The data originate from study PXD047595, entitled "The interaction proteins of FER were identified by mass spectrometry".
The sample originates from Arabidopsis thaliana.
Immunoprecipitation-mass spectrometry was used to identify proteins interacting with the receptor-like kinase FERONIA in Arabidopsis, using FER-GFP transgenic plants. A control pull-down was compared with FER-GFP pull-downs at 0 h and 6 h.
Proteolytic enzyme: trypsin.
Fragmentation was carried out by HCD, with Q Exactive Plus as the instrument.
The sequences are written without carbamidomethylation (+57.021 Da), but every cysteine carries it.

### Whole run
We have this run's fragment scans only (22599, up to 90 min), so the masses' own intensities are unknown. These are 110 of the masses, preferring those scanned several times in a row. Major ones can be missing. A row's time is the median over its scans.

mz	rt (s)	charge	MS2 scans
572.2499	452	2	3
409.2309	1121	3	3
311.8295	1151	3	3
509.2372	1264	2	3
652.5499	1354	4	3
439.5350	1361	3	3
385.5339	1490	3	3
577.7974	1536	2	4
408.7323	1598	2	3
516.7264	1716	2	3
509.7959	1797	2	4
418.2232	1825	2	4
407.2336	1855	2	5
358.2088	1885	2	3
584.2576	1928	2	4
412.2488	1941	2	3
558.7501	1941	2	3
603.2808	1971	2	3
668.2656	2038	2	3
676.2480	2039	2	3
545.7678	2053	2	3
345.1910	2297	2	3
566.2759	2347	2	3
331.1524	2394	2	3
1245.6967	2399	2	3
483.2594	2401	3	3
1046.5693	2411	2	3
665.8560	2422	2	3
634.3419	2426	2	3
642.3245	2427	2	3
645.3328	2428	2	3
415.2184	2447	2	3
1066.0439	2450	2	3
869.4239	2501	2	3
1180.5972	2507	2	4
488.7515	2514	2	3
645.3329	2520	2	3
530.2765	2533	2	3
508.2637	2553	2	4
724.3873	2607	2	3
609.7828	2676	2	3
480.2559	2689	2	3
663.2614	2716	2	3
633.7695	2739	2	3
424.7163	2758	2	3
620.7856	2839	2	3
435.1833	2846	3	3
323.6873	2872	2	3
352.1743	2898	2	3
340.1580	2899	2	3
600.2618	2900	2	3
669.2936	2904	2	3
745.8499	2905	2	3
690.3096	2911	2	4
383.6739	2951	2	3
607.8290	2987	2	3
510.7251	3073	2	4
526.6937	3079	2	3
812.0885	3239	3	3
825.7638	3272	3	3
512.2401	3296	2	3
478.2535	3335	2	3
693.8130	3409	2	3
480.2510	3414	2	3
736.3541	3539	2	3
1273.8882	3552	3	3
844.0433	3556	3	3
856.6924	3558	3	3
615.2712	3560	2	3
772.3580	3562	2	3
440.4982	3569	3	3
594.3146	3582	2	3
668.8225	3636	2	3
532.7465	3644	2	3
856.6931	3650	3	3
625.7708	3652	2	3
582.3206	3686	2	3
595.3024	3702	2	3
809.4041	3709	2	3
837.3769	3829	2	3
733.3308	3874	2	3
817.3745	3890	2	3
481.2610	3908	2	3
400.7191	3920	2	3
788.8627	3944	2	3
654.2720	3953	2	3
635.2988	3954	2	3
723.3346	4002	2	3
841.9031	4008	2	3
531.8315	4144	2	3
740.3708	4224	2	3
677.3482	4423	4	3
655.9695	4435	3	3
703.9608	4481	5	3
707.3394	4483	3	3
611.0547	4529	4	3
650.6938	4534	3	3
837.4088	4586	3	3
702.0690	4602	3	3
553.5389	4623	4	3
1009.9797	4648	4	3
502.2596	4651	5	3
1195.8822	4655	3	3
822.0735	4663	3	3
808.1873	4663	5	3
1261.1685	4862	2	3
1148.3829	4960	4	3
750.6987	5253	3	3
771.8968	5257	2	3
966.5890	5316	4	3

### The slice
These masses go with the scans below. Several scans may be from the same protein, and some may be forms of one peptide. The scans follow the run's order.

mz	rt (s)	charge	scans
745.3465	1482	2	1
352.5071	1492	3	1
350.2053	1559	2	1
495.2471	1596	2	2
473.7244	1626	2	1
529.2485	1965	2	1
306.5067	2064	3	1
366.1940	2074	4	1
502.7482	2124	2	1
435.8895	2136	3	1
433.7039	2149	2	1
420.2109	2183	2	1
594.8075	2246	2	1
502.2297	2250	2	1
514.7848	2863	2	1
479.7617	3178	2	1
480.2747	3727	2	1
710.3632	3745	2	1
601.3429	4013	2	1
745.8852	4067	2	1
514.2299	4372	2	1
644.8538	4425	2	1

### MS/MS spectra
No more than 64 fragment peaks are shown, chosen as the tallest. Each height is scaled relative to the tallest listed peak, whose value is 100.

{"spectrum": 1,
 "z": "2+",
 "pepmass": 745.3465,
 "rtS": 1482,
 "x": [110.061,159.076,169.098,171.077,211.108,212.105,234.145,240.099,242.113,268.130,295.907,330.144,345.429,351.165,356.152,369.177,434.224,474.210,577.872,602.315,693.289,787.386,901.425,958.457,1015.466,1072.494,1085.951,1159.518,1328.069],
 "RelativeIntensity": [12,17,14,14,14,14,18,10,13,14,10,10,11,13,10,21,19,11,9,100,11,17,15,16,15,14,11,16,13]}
Peptide: ASATSGGGGGGGAPAAESK (firm, 99%)
Matched peaks: 159.08 is b2, 169.10 is int(AP), 212.11 is b3-18, 234.15 is y2, 369.18 is int(PAAE), 434.22 is y4, 602.32 is y6, 787.39 is y9, 901.43 is y11, 958.46 is y12, 1015.47 is y13, 1072.49 is y14, 1159.52 is y15

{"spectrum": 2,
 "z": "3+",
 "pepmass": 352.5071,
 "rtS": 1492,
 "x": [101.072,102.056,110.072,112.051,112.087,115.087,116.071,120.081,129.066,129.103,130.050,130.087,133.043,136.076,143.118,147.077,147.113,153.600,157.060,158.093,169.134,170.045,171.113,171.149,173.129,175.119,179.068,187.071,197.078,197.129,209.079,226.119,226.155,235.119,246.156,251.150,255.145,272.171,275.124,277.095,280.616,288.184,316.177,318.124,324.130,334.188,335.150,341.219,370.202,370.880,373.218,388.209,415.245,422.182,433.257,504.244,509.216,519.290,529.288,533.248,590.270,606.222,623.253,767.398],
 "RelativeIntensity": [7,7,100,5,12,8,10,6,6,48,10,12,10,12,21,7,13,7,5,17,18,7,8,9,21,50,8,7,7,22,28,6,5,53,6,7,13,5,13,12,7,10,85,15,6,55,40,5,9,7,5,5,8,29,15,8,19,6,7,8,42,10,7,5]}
Peptide: HPVVNSSCR (firm, 99%)
Matched peaks: 110.07 is imm. H, 112.09 is imm. R-17, 133.04 is imm. C(cam), 158.09 is y1-17, 169.13 is int(PV-28), 175.12 is y1, 197.13 is int(PV), 235.12 is b2, 316.18 is b3-18, 318.12 is y2-17, 334.19 is b3, 335.15 is y2, 415.25 is b4-18, 422.18 is y3, 433.26 is b4, 509.22 is y4, 529.29 is b5-18, 623.25 is y5

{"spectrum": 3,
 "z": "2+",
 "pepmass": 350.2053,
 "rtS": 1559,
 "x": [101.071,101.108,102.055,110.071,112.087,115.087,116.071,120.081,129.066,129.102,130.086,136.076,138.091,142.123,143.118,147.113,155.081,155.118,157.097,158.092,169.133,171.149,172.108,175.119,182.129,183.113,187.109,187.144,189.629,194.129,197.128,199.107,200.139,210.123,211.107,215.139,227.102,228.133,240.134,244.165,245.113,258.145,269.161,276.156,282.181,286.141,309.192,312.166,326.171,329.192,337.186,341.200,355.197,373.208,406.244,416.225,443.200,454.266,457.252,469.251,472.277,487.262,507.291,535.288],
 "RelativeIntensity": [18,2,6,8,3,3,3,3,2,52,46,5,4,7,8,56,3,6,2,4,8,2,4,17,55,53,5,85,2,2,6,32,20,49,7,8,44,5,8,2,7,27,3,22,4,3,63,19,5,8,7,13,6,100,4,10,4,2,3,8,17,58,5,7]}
Peptide: AVGVEPK (fair, 80%)
Matched peaks: 101.11 is imm. K, 102.06 is imm. E, 129.10 is y1-18, 130.09 is y1-17, 143.12 is a2, 147.11 is y1, 200.14 is a3, 210.12 is b3-18, 228.13 is b3, 244.17 is y2, 286.14 is int(GVE), 309.19 is b4-18, 326.17 is int(VEP), 341.20 is precursor-18^2, 355.20 is y3-18, 373.21 is y3, 454.27 is y4-18, 472.28 is y4, 535.29 is b6-18

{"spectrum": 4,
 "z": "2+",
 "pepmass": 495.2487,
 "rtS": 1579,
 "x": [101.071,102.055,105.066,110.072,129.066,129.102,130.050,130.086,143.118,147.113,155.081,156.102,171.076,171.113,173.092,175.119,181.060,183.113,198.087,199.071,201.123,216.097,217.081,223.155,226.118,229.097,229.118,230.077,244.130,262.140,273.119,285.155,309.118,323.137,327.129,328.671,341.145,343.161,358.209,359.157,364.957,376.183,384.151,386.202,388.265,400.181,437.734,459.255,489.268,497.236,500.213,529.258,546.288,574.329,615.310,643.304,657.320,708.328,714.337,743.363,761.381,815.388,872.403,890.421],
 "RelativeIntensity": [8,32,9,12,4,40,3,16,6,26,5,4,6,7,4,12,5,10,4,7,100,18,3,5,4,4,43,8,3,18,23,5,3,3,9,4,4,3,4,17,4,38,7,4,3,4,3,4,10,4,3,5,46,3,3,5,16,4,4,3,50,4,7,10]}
Peptide: VESQGLNDK (firm, 99%)
Matched peaks: 101.07 is imm. Q, 102.06 is imm. E, 129.10 is y1-18, 130.09 is y1-17, 143.12 is int(GL-28), 147.11 is y1, 171.11 is int(GL), 198.09 is int(SQ-18), 199.07 is int(ES-18), 201.12 is a2, 216.10 is int(SQ), 217.08 is int(ES), 229.12 is b2, 230.08 is int(ND), 244.13 is y2-18, 262.14 is y2, 273.12 is int(SQG), 285.16 is int(GLN), 328.67 is y6-18^2, 343.16 is int(LND), 359.16 is y3-17, 376.18 is y3, 386.20 is int(SQGL), 400.18 is int(GLND), 489.27 is y4, 529.26 is y5-17, 546.29 is y5, 657.32 is y6-17, 743.36 is y7-18, 761.38 is y7, 872.40 is y8-18, 890.42 is y8

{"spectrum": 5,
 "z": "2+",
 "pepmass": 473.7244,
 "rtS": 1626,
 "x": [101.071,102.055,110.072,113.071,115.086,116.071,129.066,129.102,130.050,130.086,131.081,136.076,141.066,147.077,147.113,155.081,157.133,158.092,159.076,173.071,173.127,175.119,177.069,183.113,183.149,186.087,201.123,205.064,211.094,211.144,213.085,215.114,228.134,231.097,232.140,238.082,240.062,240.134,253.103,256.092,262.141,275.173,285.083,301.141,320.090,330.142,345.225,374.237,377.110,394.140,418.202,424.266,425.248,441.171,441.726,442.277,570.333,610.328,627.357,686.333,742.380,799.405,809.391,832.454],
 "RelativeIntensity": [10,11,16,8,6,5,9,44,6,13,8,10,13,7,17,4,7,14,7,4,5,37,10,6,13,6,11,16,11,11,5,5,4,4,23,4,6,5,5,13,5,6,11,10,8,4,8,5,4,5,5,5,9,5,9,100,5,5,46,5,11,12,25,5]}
Peptide: M(+15.99)GDGQPIGR (firm, 99%)
Matched peaks: 101.07 is imm. Q, 141.07 is b2-64, 158.09 is y1-17, 175.12 is y1, 177.07 is a2, 183.15 is int(PI-28), 186.09 is int(GQ), 205.06 is b2, 211.14 is int(PI), 215.11 is y2-17, 232.14 is y2, 256.09 is b3-64, 320.09 is b3, 345.23 is y3, 377.11 is b4, 424.27 is y4-18, 425.25 is y4-17, 441.17 is b5-64, 441.73 is precursor-64^2, 442.28 is y4, 570.33 is y5, 610.33 is y6-17, 627.36 is y6, 742.38 is y7, 799.41 is y8

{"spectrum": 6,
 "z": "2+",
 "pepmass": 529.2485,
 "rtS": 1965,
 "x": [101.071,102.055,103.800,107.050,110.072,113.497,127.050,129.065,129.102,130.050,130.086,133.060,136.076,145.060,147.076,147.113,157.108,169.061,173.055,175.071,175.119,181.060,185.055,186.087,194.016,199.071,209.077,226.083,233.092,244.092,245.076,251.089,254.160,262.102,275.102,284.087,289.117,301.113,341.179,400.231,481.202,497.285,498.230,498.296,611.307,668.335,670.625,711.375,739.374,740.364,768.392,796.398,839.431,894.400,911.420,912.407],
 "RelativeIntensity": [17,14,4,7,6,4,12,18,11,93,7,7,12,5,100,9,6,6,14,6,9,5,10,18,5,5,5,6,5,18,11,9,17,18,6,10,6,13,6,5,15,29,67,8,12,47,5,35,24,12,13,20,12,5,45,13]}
Peptide: RPEDIGAGDQ (firm, 99%)
Matched peaks: 101.07 is imm. Q, 102.06 is imm. E, 129.07 is y1-18, 130.05 is y1-17, 145.06 is int(GD-28), 147.08 is y1, 173.06 is int(GD), 186.09 is int(GAG), 244.09 is y2-18, 245.08 is y2-17, 254.16 is b2, 262.10 is y2, 301.11 is y3-18, 481.20 is b4-17, 498.23 is b4, 611.31 is b5, 668.34 is b6, 711.38 is a7, 739.37 is b7, 796.40 is b8, 894.40 is b9-17, 911.42 is b9

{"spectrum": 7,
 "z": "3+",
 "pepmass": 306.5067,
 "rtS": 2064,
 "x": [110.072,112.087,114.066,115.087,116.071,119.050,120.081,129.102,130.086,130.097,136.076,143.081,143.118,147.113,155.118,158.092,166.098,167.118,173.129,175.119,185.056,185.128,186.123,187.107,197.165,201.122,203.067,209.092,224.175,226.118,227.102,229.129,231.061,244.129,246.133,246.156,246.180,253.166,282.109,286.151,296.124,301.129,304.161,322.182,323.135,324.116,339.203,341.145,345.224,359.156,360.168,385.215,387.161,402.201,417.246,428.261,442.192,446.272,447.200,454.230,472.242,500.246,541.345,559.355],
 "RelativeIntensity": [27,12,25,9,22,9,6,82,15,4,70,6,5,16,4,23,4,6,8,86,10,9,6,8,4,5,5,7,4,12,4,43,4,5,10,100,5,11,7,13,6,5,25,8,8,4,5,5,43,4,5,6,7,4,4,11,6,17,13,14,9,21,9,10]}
Peptide: DDKLTVAR (firm, 99%)
Matched peaks: 112.09 is imm. R-17, 158.09 is y1-17, 173.13 is int(TV-28), 175.12 is y1, 201.12 is int(TV), 203.07 is a2, 229.13 is y2-17, 231.06 is b2, 244.13 is int(DK), 246.16 is y2, 341.15 is b3-18, 345.22 is y3, 359.16 is b3, 428.26 is y4-18, 446.27 is y4, 454.23 is b4-18, 472.24 is b4, 541.35 is y5-18, 559.36 is y5

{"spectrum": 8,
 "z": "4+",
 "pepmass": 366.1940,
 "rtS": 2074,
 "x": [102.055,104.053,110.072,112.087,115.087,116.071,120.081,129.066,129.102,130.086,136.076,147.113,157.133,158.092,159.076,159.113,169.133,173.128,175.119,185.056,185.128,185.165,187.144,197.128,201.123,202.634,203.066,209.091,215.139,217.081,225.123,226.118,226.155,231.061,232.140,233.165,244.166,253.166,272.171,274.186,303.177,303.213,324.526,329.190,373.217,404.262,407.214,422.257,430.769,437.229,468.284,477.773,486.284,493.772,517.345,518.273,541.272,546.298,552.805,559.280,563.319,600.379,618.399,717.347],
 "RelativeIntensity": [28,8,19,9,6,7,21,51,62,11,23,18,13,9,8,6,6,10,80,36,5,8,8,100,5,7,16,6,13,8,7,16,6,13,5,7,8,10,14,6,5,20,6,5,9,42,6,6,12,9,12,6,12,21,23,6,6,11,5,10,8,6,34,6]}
Peptide: EIDDENKTLTKR (firm, 99%)
Matched peaks: 102.06 is a1, 112.09 is imm. R-17, 158.09 is y1-17, 175.12 is y1, 202.63 is y3^2, 215.14 is a2, 225.12 is b2-18, 303.21 is y2, 404.26 is y3, 407.21 is y10^3, 422.26 is y7-17^2, 430.77 is y7^2, 486.28 is y8-18^2, 517.35 is y4, 552.81 is y9^2, 600.38 is y5-18, 618.40 is y5

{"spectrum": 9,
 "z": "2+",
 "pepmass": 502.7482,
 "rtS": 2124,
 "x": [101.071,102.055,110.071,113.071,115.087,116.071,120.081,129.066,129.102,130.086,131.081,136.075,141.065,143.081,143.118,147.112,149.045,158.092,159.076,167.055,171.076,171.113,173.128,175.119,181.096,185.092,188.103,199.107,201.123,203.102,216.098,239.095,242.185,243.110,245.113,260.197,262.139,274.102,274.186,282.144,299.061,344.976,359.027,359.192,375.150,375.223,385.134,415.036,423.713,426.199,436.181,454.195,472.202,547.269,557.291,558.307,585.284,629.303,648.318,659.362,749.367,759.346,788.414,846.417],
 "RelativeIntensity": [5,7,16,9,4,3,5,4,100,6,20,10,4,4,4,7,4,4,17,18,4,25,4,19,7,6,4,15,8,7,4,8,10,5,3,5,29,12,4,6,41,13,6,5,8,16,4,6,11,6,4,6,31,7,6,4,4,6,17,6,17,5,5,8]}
Peptide: ASPTTGDIKD (firm, 99%)
Matched peaks: 131.08 is a2, 141.07 is b2-18, 159.08 is b2, 245.11 is y2-17, 262.14 is y2, 274.10 is int(TGD), 375.15 is int(TTGD), 375.22 is y3, 423.71 is y8^2, 472.20 is int(PTTGD), 547.27 is y5, 585.28 is int(PTTGDI), 648.32 is y6, 749.37 is y7, 846.42 is y8

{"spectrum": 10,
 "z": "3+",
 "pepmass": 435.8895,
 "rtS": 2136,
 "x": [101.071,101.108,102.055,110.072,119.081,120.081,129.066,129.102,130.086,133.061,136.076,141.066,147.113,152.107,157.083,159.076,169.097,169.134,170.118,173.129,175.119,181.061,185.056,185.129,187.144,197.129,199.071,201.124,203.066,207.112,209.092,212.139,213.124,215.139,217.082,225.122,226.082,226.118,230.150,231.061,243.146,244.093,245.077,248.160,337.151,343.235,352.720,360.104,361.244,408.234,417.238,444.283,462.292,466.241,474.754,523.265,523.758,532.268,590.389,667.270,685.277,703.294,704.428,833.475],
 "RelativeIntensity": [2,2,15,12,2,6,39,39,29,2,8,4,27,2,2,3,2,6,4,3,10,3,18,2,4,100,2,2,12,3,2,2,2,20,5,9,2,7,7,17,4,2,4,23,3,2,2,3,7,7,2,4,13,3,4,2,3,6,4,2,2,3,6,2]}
Compared with scan 8, this peptide measures about 156.10 Da lighter. Shifted by that mass, divided by the ion's charge: that scan's y2 to 147.11 (y1 here), y3 to 248.16 (y2 here), y4 to 361.24 (y3 here), y5 to 462.29 (y4 here), y7^2 to 352.72 (y6^2 here).
Peptide: EIDDENKTLTK (firm, 99%)
Matched peaks: 101.11 is imm. K, 102.06 is a1, 129.10 is y1-18, 130.09 is y1-17, 147.11 is y1, 215.14 is a2, 225.12 is b2-18, 230.15 is y2-18, 248.16 is y2, 343.24 is y3-18, 352.72 is y6^2, 360.10 is int(DDE), 361.24 is y3, 408.23 is y7-18^2, 417.24 is y7^2, 444.28 is y4-18, 462.29 is y4, 466.24 is y8-17^2, 474.75 is y8^2, 523.27 is y9-18^2, 523.76 is y9-17^2, 532.27 is y9^2, 590.39 is y5, 704.43 is y6, 833.48 is y7

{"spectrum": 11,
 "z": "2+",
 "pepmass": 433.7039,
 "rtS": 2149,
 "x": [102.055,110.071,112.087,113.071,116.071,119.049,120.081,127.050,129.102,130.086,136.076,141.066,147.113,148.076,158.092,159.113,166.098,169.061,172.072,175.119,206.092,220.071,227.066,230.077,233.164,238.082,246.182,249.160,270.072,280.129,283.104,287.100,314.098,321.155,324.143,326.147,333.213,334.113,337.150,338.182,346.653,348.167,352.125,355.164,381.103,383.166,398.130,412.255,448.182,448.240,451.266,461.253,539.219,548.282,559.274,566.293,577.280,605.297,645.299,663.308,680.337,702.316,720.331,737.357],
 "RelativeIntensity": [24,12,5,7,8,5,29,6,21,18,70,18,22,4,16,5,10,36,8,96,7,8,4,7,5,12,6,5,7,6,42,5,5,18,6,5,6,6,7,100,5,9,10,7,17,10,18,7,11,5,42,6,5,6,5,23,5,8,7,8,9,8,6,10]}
Peptide: EGNDLYR (firm, 99%)
Matched peaks: 102.06 is a1, 112.09 is imm. R-17, 136.08 is imm. Y, 158.09 is y1-17, 169.06 is b2-18, 172.07 is int(GN), 175.12 is y1, 230.08 is int(ND), 283.10 is b3-18, 287.10 is int(GND), 321.16 is y2-17, 338.18 is y2, 398.13 is b4-18, 451.27 is y3, 548.28 is y4-18, 566.29 is y4, 663.31 is y5-17, 680.34 is y5, 720.33 is y6-17, 737.36 is y6

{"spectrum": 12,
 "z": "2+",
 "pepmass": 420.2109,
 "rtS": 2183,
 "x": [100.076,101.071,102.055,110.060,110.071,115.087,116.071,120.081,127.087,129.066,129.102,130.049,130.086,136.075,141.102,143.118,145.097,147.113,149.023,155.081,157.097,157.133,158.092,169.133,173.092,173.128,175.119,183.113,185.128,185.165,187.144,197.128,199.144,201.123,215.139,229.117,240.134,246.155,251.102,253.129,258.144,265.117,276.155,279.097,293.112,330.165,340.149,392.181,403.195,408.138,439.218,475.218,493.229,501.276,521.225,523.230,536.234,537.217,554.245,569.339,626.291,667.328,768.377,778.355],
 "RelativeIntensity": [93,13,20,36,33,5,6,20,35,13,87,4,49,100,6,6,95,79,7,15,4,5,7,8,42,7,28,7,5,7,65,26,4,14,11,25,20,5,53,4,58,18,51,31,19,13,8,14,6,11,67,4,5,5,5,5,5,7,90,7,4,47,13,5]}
Peptide: ATIDYEK (firm, 99%)
Matched peaks: 102.06 is imm. E, 129.10 is y1-18, 130.09 is y1-17, 136.08 is imm. Y, 145.10 is a2, 147.11 is y1, 155.08 is b2-18, 173.09 is b2, 187.14 is int(TI-28), 197.13 is int(TI-18), 201.12 is int(ID-28), 215.14 is int(TI), 229.12 is int(ID), 251.10 is int(DY-28), 258.14 is y2-18, 265.12 is int(YE-28), 276.16 is y2, 279.10 is int(DY), 293.11 is int(YE), 330.17 is int(TID), 392.18 is int(IDY), 408.14 is int(DYE), 439.22 is y3, 493.23 is int(TIDY), 521.23 is int(IDYE), 536.23 is y4-18, 537.22 is y4-17, 554.25 is y4, 667.33 is y5, 768.38 is y6

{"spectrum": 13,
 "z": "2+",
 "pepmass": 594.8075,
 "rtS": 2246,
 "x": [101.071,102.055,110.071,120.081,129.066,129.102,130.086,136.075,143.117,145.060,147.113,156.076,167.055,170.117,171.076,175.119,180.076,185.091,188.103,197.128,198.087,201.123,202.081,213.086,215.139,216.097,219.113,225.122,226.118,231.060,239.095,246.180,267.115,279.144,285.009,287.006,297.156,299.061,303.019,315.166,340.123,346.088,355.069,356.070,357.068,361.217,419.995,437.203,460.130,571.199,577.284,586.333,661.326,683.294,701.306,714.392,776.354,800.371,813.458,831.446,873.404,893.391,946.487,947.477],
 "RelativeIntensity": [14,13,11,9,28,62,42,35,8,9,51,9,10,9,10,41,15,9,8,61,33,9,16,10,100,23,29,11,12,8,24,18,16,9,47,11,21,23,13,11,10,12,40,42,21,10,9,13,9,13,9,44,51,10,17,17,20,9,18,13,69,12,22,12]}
Peptide: EIDDDNKIVK (good, 90%)
Matched peaks: 102.06 is a1, 129.10 is y1-18, 130.09 is y1-17, 147.11 is y1, 215.14 is a2, 225.12 is b2-18, 246.18 is y2, 346.09 is int(DDD), 460.13 is int(DDDN), 813.46 is y7-18, 831.45 is y7, 946.49 is y8

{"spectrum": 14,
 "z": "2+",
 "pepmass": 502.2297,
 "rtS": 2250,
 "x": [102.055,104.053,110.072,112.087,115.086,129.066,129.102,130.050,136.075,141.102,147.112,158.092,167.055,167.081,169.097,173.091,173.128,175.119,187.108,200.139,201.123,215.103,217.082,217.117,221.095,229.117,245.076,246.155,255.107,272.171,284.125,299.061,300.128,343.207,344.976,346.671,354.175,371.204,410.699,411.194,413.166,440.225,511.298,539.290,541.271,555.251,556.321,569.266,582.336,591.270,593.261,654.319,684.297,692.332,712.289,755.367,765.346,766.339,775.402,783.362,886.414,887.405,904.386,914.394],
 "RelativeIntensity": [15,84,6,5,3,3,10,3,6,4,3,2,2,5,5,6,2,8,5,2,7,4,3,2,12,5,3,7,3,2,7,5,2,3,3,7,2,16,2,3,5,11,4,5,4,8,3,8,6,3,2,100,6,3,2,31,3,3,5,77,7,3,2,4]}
Peptide: VDRPADEMA (firm, 99%)
Matched peaks: 102.06 is imm. E, 104.05 is imm. M, 112.09 is imm. R-17, 141.10 is int(PA-28), 169.10 is int(PA), 187.11 is a2, 215.10 is b2, 217.08 is int(DE-28), 221.10 is y2, 245.08 is int(DE), 284.13 is int(PAD), 343.21 is a3, 354.18 is b3-17, 371.20 is b3, 413.17 is int(PADE), 440.23 is int(DRPA), 511.30 is a5, 539.29 is b5, 654.32 is b6, 755.37 is a7, 765.35 is b7-18, 766.34 is b7-17, 783.36 is b7, 904.39 is y8, 914.39 is b8

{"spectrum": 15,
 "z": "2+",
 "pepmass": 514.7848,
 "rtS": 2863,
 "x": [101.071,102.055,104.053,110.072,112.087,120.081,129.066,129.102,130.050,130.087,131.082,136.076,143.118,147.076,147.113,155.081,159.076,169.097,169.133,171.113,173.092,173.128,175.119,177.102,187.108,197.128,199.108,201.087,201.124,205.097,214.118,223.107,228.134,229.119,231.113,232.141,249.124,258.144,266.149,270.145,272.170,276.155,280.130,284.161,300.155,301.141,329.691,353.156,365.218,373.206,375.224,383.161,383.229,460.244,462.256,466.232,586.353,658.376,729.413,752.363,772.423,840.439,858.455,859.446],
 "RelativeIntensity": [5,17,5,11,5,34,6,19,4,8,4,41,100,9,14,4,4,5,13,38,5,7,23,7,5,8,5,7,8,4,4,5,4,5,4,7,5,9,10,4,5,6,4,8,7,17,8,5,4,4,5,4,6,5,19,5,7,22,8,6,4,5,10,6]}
Peptide: AVEAPVSVEK (firm, 99%)
Matched peaks: 102.06 is imm. E, 129.10 is y1-18, 130.09 is y1-17, 143.12 is a2, 147.11 is y1, 171.11 is b2, 258.14 is y2-18, 266.15 is int(PVS-18), 276.16 is y2, 284.16 is int(PVS), 300.16 is b3, 329.69 is y6^2, 375.22 is y3, 383.23 is int(PVSV), 462.26 is y4, 658.38 is y6, 729.41 is y7, 840.44 is y8-18, 858.46 is y8

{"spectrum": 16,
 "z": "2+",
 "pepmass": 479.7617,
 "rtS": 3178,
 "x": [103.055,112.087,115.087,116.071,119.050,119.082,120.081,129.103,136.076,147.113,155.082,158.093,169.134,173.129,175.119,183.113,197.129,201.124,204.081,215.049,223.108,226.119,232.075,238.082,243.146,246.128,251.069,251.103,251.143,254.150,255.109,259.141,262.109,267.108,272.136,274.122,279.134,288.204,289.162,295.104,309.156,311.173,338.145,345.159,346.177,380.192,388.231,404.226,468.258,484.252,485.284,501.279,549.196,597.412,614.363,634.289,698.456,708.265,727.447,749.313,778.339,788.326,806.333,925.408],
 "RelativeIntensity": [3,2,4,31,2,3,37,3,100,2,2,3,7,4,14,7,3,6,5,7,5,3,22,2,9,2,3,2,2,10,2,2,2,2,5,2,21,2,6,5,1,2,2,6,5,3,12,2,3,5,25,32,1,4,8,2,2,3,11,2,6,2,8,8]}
Peptide: ACLLPGATR (firm, 99%)
Matched peaks: 112.09 is imm. R-17, 158.09 is y1-17, 175.12 is y1, 204.08 is a2, 226.12 is int(PGA), 232.08 is b2, 251.14 is y5^2, 259.14 is y2-17, 345.16 is b3, 404.23 is y4, 484.25 is y5-17, 501.28 is y5, 614.36 is y6, 727.45 is y7

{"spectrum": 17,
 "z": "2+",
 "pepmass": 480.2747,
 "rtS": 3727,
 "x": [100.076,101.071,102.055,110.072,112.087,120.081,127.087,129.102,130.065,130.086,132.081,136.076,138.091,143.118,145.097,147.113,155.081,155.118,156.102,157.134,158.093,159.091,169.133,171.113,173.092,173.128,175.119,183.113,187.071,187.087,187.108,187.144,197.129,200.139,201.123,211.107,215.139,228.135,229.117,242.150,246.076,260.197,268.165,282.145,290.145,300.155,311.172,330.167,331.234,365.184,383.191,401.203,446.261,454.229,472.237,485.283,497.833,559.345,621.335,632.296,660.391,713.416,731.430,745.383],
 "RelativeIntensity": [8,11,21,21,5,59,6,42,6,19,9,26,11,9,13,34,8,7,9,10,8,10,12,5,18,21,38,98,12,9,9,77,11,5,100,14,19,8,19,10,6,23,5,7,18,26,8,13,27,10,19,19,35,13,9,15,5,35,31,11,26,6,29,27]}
Peptide: EVATLDALK (firm, 99%)
Matched peaks: 102.06 is a1, 129.10 is y1-18, 130.09 is y1-17, 147.11 is y1, 201.12 is a2, 211.11 is b2-18, 229.12 is b2, 260.20 is y2, 282.15 is b3-18, 300.16 is b3, 330.17 is int(TLD), 331.23 is y3, 383.19 is b4-18, 401.20 is b4, 446.26 is y4, 559.35 is y5, 660.39 is y6, 713.42 is y7-18, 731.43 is y7

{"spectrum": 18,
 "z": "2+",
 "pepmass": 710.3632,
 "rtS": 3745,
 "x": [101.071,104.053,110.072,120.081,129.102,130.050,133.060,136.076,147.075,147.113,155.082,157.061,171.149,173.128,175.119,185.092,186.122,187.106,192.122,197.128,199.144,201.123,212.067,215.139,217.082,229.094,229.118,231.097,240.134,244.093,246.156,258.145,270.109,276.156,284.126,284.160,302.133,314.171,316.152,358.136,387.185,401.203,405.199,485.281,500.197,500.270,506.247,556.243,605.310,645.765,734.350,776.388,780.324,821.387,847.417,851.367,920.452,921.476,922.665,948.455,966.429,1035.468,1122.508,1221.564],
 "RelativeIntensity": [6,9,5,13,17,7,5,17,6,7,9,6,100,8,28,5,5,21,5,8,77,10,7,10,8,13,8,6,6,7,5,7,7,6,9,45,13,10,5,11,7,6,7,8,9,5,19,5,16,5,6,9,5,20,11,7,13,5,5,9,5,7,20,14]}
Peptide: VVVSDVSEVTEEK (firm, 99%)
Matched peaks: 129.10 is y1-18, 147.11 is y1, 171.15 is a2, 173.13 is int(VT-28), 187.11 is int(VS), 199.14 is b2, 201.12 is int(VT), 217.08 is int(SE), 229.12 is int(EV), 231.10 is int(TE), 258.15 is y2-18, 276.16 is y2, 284.13 is int(VSD-18), 302.13 is int(VSD), 387.19 is y3-18, 401.20 is int(VVSD), 405.20 is y3, 500.27 is b5, 506.25 is y4, 605.31 is y5, 734.35 is y6, 821.39 is y7, 920.45 is y8, 1035.47 is y9, 1122.51 is y10, 1221.56 is y11

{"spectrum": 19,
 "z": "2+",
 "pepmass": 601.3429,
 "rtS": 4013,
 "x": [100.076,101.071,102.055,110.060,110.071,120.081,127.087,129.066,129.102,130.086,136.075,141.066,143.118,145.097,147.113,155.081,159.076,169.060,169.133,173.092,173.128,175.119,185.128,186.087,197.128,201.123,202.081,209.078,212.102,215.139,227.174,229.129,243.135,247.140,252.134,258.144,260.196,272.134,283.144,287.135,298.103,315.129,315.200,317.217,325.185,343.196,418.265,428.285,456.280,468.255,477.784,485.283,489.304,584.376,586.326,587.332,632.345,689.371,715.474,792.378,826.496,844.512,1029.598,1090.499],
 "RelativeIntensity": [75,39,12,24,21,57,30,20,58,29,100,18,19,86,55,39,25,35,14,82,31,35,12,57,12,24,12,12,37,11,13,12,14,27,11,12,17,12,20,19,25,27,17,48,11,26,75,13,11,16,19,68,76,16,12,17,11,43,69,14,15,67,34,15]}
Peptide: ATGQEILATGIK (firm, 99%)
Matched peaks: 101.07 is imm. Q, 102.06 is imm. E, 129.10 is y1-18, 130.09 is y1-17, 145.10 is a2, 147.11 is y1, 155.08 is b2-18, 173.09 is b2, 212.10 is b3-18, 260.20 is y2, 287.14 is int(TGQ), 315.13 is int(GQE), 317.22 is y3, 343.20 is int(LATG), 418.27 is y4, 477.78 is y9-18^2, 489.30 is y5, 584.38 is y6-18, 715.47 is y7, 826.50 is y8-18, 844.51 is y8, 1029.60 is y10

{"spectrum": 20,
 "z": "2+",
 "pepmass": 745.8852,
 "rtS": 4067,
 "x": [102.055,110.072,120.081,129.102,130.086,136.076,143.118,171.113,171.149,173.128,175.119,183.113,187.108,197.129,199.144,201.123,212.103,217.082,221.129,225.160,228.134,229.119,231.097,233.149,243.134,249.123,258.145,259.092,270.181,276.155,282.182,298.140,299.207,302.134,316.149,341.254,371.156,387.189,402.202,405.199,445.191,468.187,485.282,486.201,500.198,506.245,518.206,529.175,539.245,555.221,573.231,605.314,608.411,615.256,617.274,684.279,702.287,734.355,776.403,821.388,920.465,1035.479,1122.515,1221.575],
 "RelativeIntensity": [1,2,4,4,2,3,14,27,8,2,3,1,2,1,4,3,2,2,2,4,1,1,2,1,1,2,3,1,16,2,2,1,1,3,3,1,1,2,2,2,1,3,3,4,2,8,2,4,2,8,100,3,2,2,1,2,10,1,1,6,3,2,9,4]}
Relative to scan 18, this peptide measures about 71.04 Da heavier. Recurring here: scan 18's y4, y5, y6, y7, y8, y9, y10 and y11. Shifted by that mass: scan 18's b2 to 270.18 (b3 here).
Peptide: AVVVSDVSEVTEEK (firm, 99%)
Matched peaks: 102.06 is imm. E, 129.10 is y1-18, 130.09 is y1-17, 143.12 is a2, 171.11 is b2, 258.15 is y2-18, 270.18 is b3, 276.16 is y2, 298.14 is int(VSE-18), 302.13 is int(VSD), 316.15 is int(VSE), 387.19 is y3-18, 405.20 is y3, 506.25 is y4, 605.31 is y5, 734.36 is y6, 821.39 is y7, 920.47 is y8, 1035.48 is y9, 1122.52 is y10, 1221.58 is y11

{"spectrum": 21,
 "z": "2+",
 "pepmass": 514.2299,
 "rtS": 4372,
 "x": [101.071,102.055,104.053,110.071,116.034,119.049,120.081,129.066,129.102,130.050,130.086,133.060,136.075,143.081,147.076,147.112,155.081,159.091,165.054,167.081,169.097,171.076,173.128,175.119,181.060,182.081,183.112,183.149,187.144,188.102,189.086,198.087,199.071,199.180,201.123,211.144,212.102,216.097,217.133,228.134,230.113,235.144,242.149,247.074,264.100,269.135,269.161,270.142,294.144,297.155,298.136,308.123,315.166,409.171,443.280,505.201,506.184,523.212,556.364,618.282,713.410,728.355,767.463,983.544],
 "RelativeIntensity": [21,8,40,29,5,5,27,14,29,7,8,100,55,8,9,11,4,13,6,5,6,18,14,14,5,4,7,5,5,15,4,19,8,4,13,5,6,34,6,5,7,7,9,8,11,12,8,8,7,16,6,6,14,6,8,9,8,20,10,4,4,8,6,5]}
Peptide: unknown

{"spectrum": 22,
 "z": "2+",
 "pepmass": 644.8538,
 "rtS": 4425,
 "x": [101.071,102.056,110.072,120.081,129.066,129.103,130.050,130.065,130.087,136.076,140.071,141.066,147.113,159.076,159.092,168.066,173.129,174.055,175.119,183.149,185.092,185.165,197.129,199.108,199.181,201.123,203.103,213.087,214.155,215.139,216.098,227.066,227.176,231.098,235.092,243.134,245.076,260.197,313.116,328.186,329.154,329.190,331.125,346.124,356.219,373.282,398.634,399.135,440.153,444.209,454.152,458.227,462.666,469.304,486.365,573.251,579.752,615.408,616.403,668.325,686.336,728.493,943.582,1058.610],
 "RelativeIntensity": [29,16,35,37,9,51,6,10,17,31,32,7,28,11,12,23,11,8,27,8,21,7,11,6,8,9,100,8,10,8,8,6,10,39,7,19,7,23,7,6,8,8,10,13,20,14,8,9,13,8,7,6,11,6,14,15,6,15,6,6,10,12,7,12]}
Peptide: TEDSQIELLLK (firm, 99%)
Matched peaks: 101.07 is imm. Q, 102.06 is imm. E, 129.10 is y1-18, 130.09 is y1-17, 147.11 is y1, 203.10 is a2, 213.09 is b2-18, 231.10 is b2, 260.20 is y2, 313.12 is int(DSQ-18), 331.13 is int(DSQ), 346.12 is b3, 356.22 is int(IEL), 373.28 is y3, 444.21 is int(DSQI), 458.23 is int(SQIE), 469.30 is int(IELL), 486.37 is y4, 615.41 is y5, 728.49 is y6, 943.58 is y8, 1058.61 is y9

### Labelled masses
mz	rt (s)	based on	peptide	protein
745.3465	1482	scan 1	ASATSGGGGGGGAPAAESK	RPP2A
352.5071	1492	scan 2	HPVVNSSCR	EMB3003
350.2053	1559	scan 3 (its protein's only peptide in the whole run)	AVGVEPK (uncertain)	Uncharacterized protein At2g29670 (Q8GW79), if the peptide is right (rests on one peptide)
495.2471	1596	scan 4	VESQGLNDK	RPL21
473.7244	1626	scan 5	M(+15.99)GDGQPIGR	RGP2 (or a close relative)
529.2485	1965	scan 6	RPEDIGAGDQ	SAM2
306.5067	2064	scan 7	DDKLTVAR	At5g08670 (or a close relative)
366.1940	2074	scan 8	EIDDENKTLTKR	AT4G23670 protein (Q9SUR0)
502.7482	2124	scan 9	ASPTTGDIKD	RPP2A
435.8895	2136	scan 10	EIDDENKTLTK	AT4G23670 protein (Q9SUR0)
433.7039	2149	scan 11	EGNDLYR	At5g08670 (or a close relative)
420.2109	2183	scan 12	ATIDYEK	SAM2
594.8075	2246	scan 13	EIDDDNKIVK	a variant or close relative of AT4G23670 protein (Q9SUR0)
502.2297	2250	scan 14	VDRPADEMA	RPS3AA
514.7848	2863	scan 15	AVEAPVSVEK	EMB3003
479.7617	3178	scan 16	ACLLPGATR	rps14
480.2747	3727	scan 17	EVATLDALK	RPL27B
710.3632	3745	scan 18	VVVSDVSEVTEEK	RPL21
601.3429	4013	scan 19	ATGQEILATGIK	At5g08670 (or a close relative)
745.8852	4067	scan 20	AVVVSDVSEVTEEK	RPL21
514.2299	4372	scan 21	not assigned	-
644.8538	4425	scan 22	TEDSQIELLLK	RPP2A (or a close relative)

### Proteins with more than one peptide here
- Scans 1, 9 and 22: 3 peptides of Large ribosomal subunit protein P2z (RPP2A, P51407). These scans cover residues 16-25, 34-44 and 76-94 of its 115 residues. 1 of the peptides could also come from a close relative.
- Scans 2 and 15: 2 peptides of Dihydrolipoyllysine-residue acetyltransferase component 5 of pyruvate dehydrogenase complex, chloroplastic (EMB3003, Q9C8P0). These scans cover residues 147-156 and 309-317 of its 465 residues.
- Scans 4, 18 and 20: 3 peptides of Large ribosomal subunit protein bL21c (RPL21, P51412). These scans cover residues 81-94 and 163-171 of its 220 residues.
- Scans 6 and 12: 2 peptides of S-adenosylmethionine synthase 2 (SAM2, P17562). These scans cover residues 61-67 and 114-123 of its 393 residues.
- Scans 7, 11 and 19: 3 peptides of ATP synthase subunit beta-1, mitochondrial (At5g08670, P83483). These scans cover residues 202-213, 267-273 and 476-483 of its 556 residues. Each could also come from a close relative.
- Scans 8, 10 and 13: 3 peptides of AT4G23670 protein (At4g23670, Q9SUR0) or of its close relatives.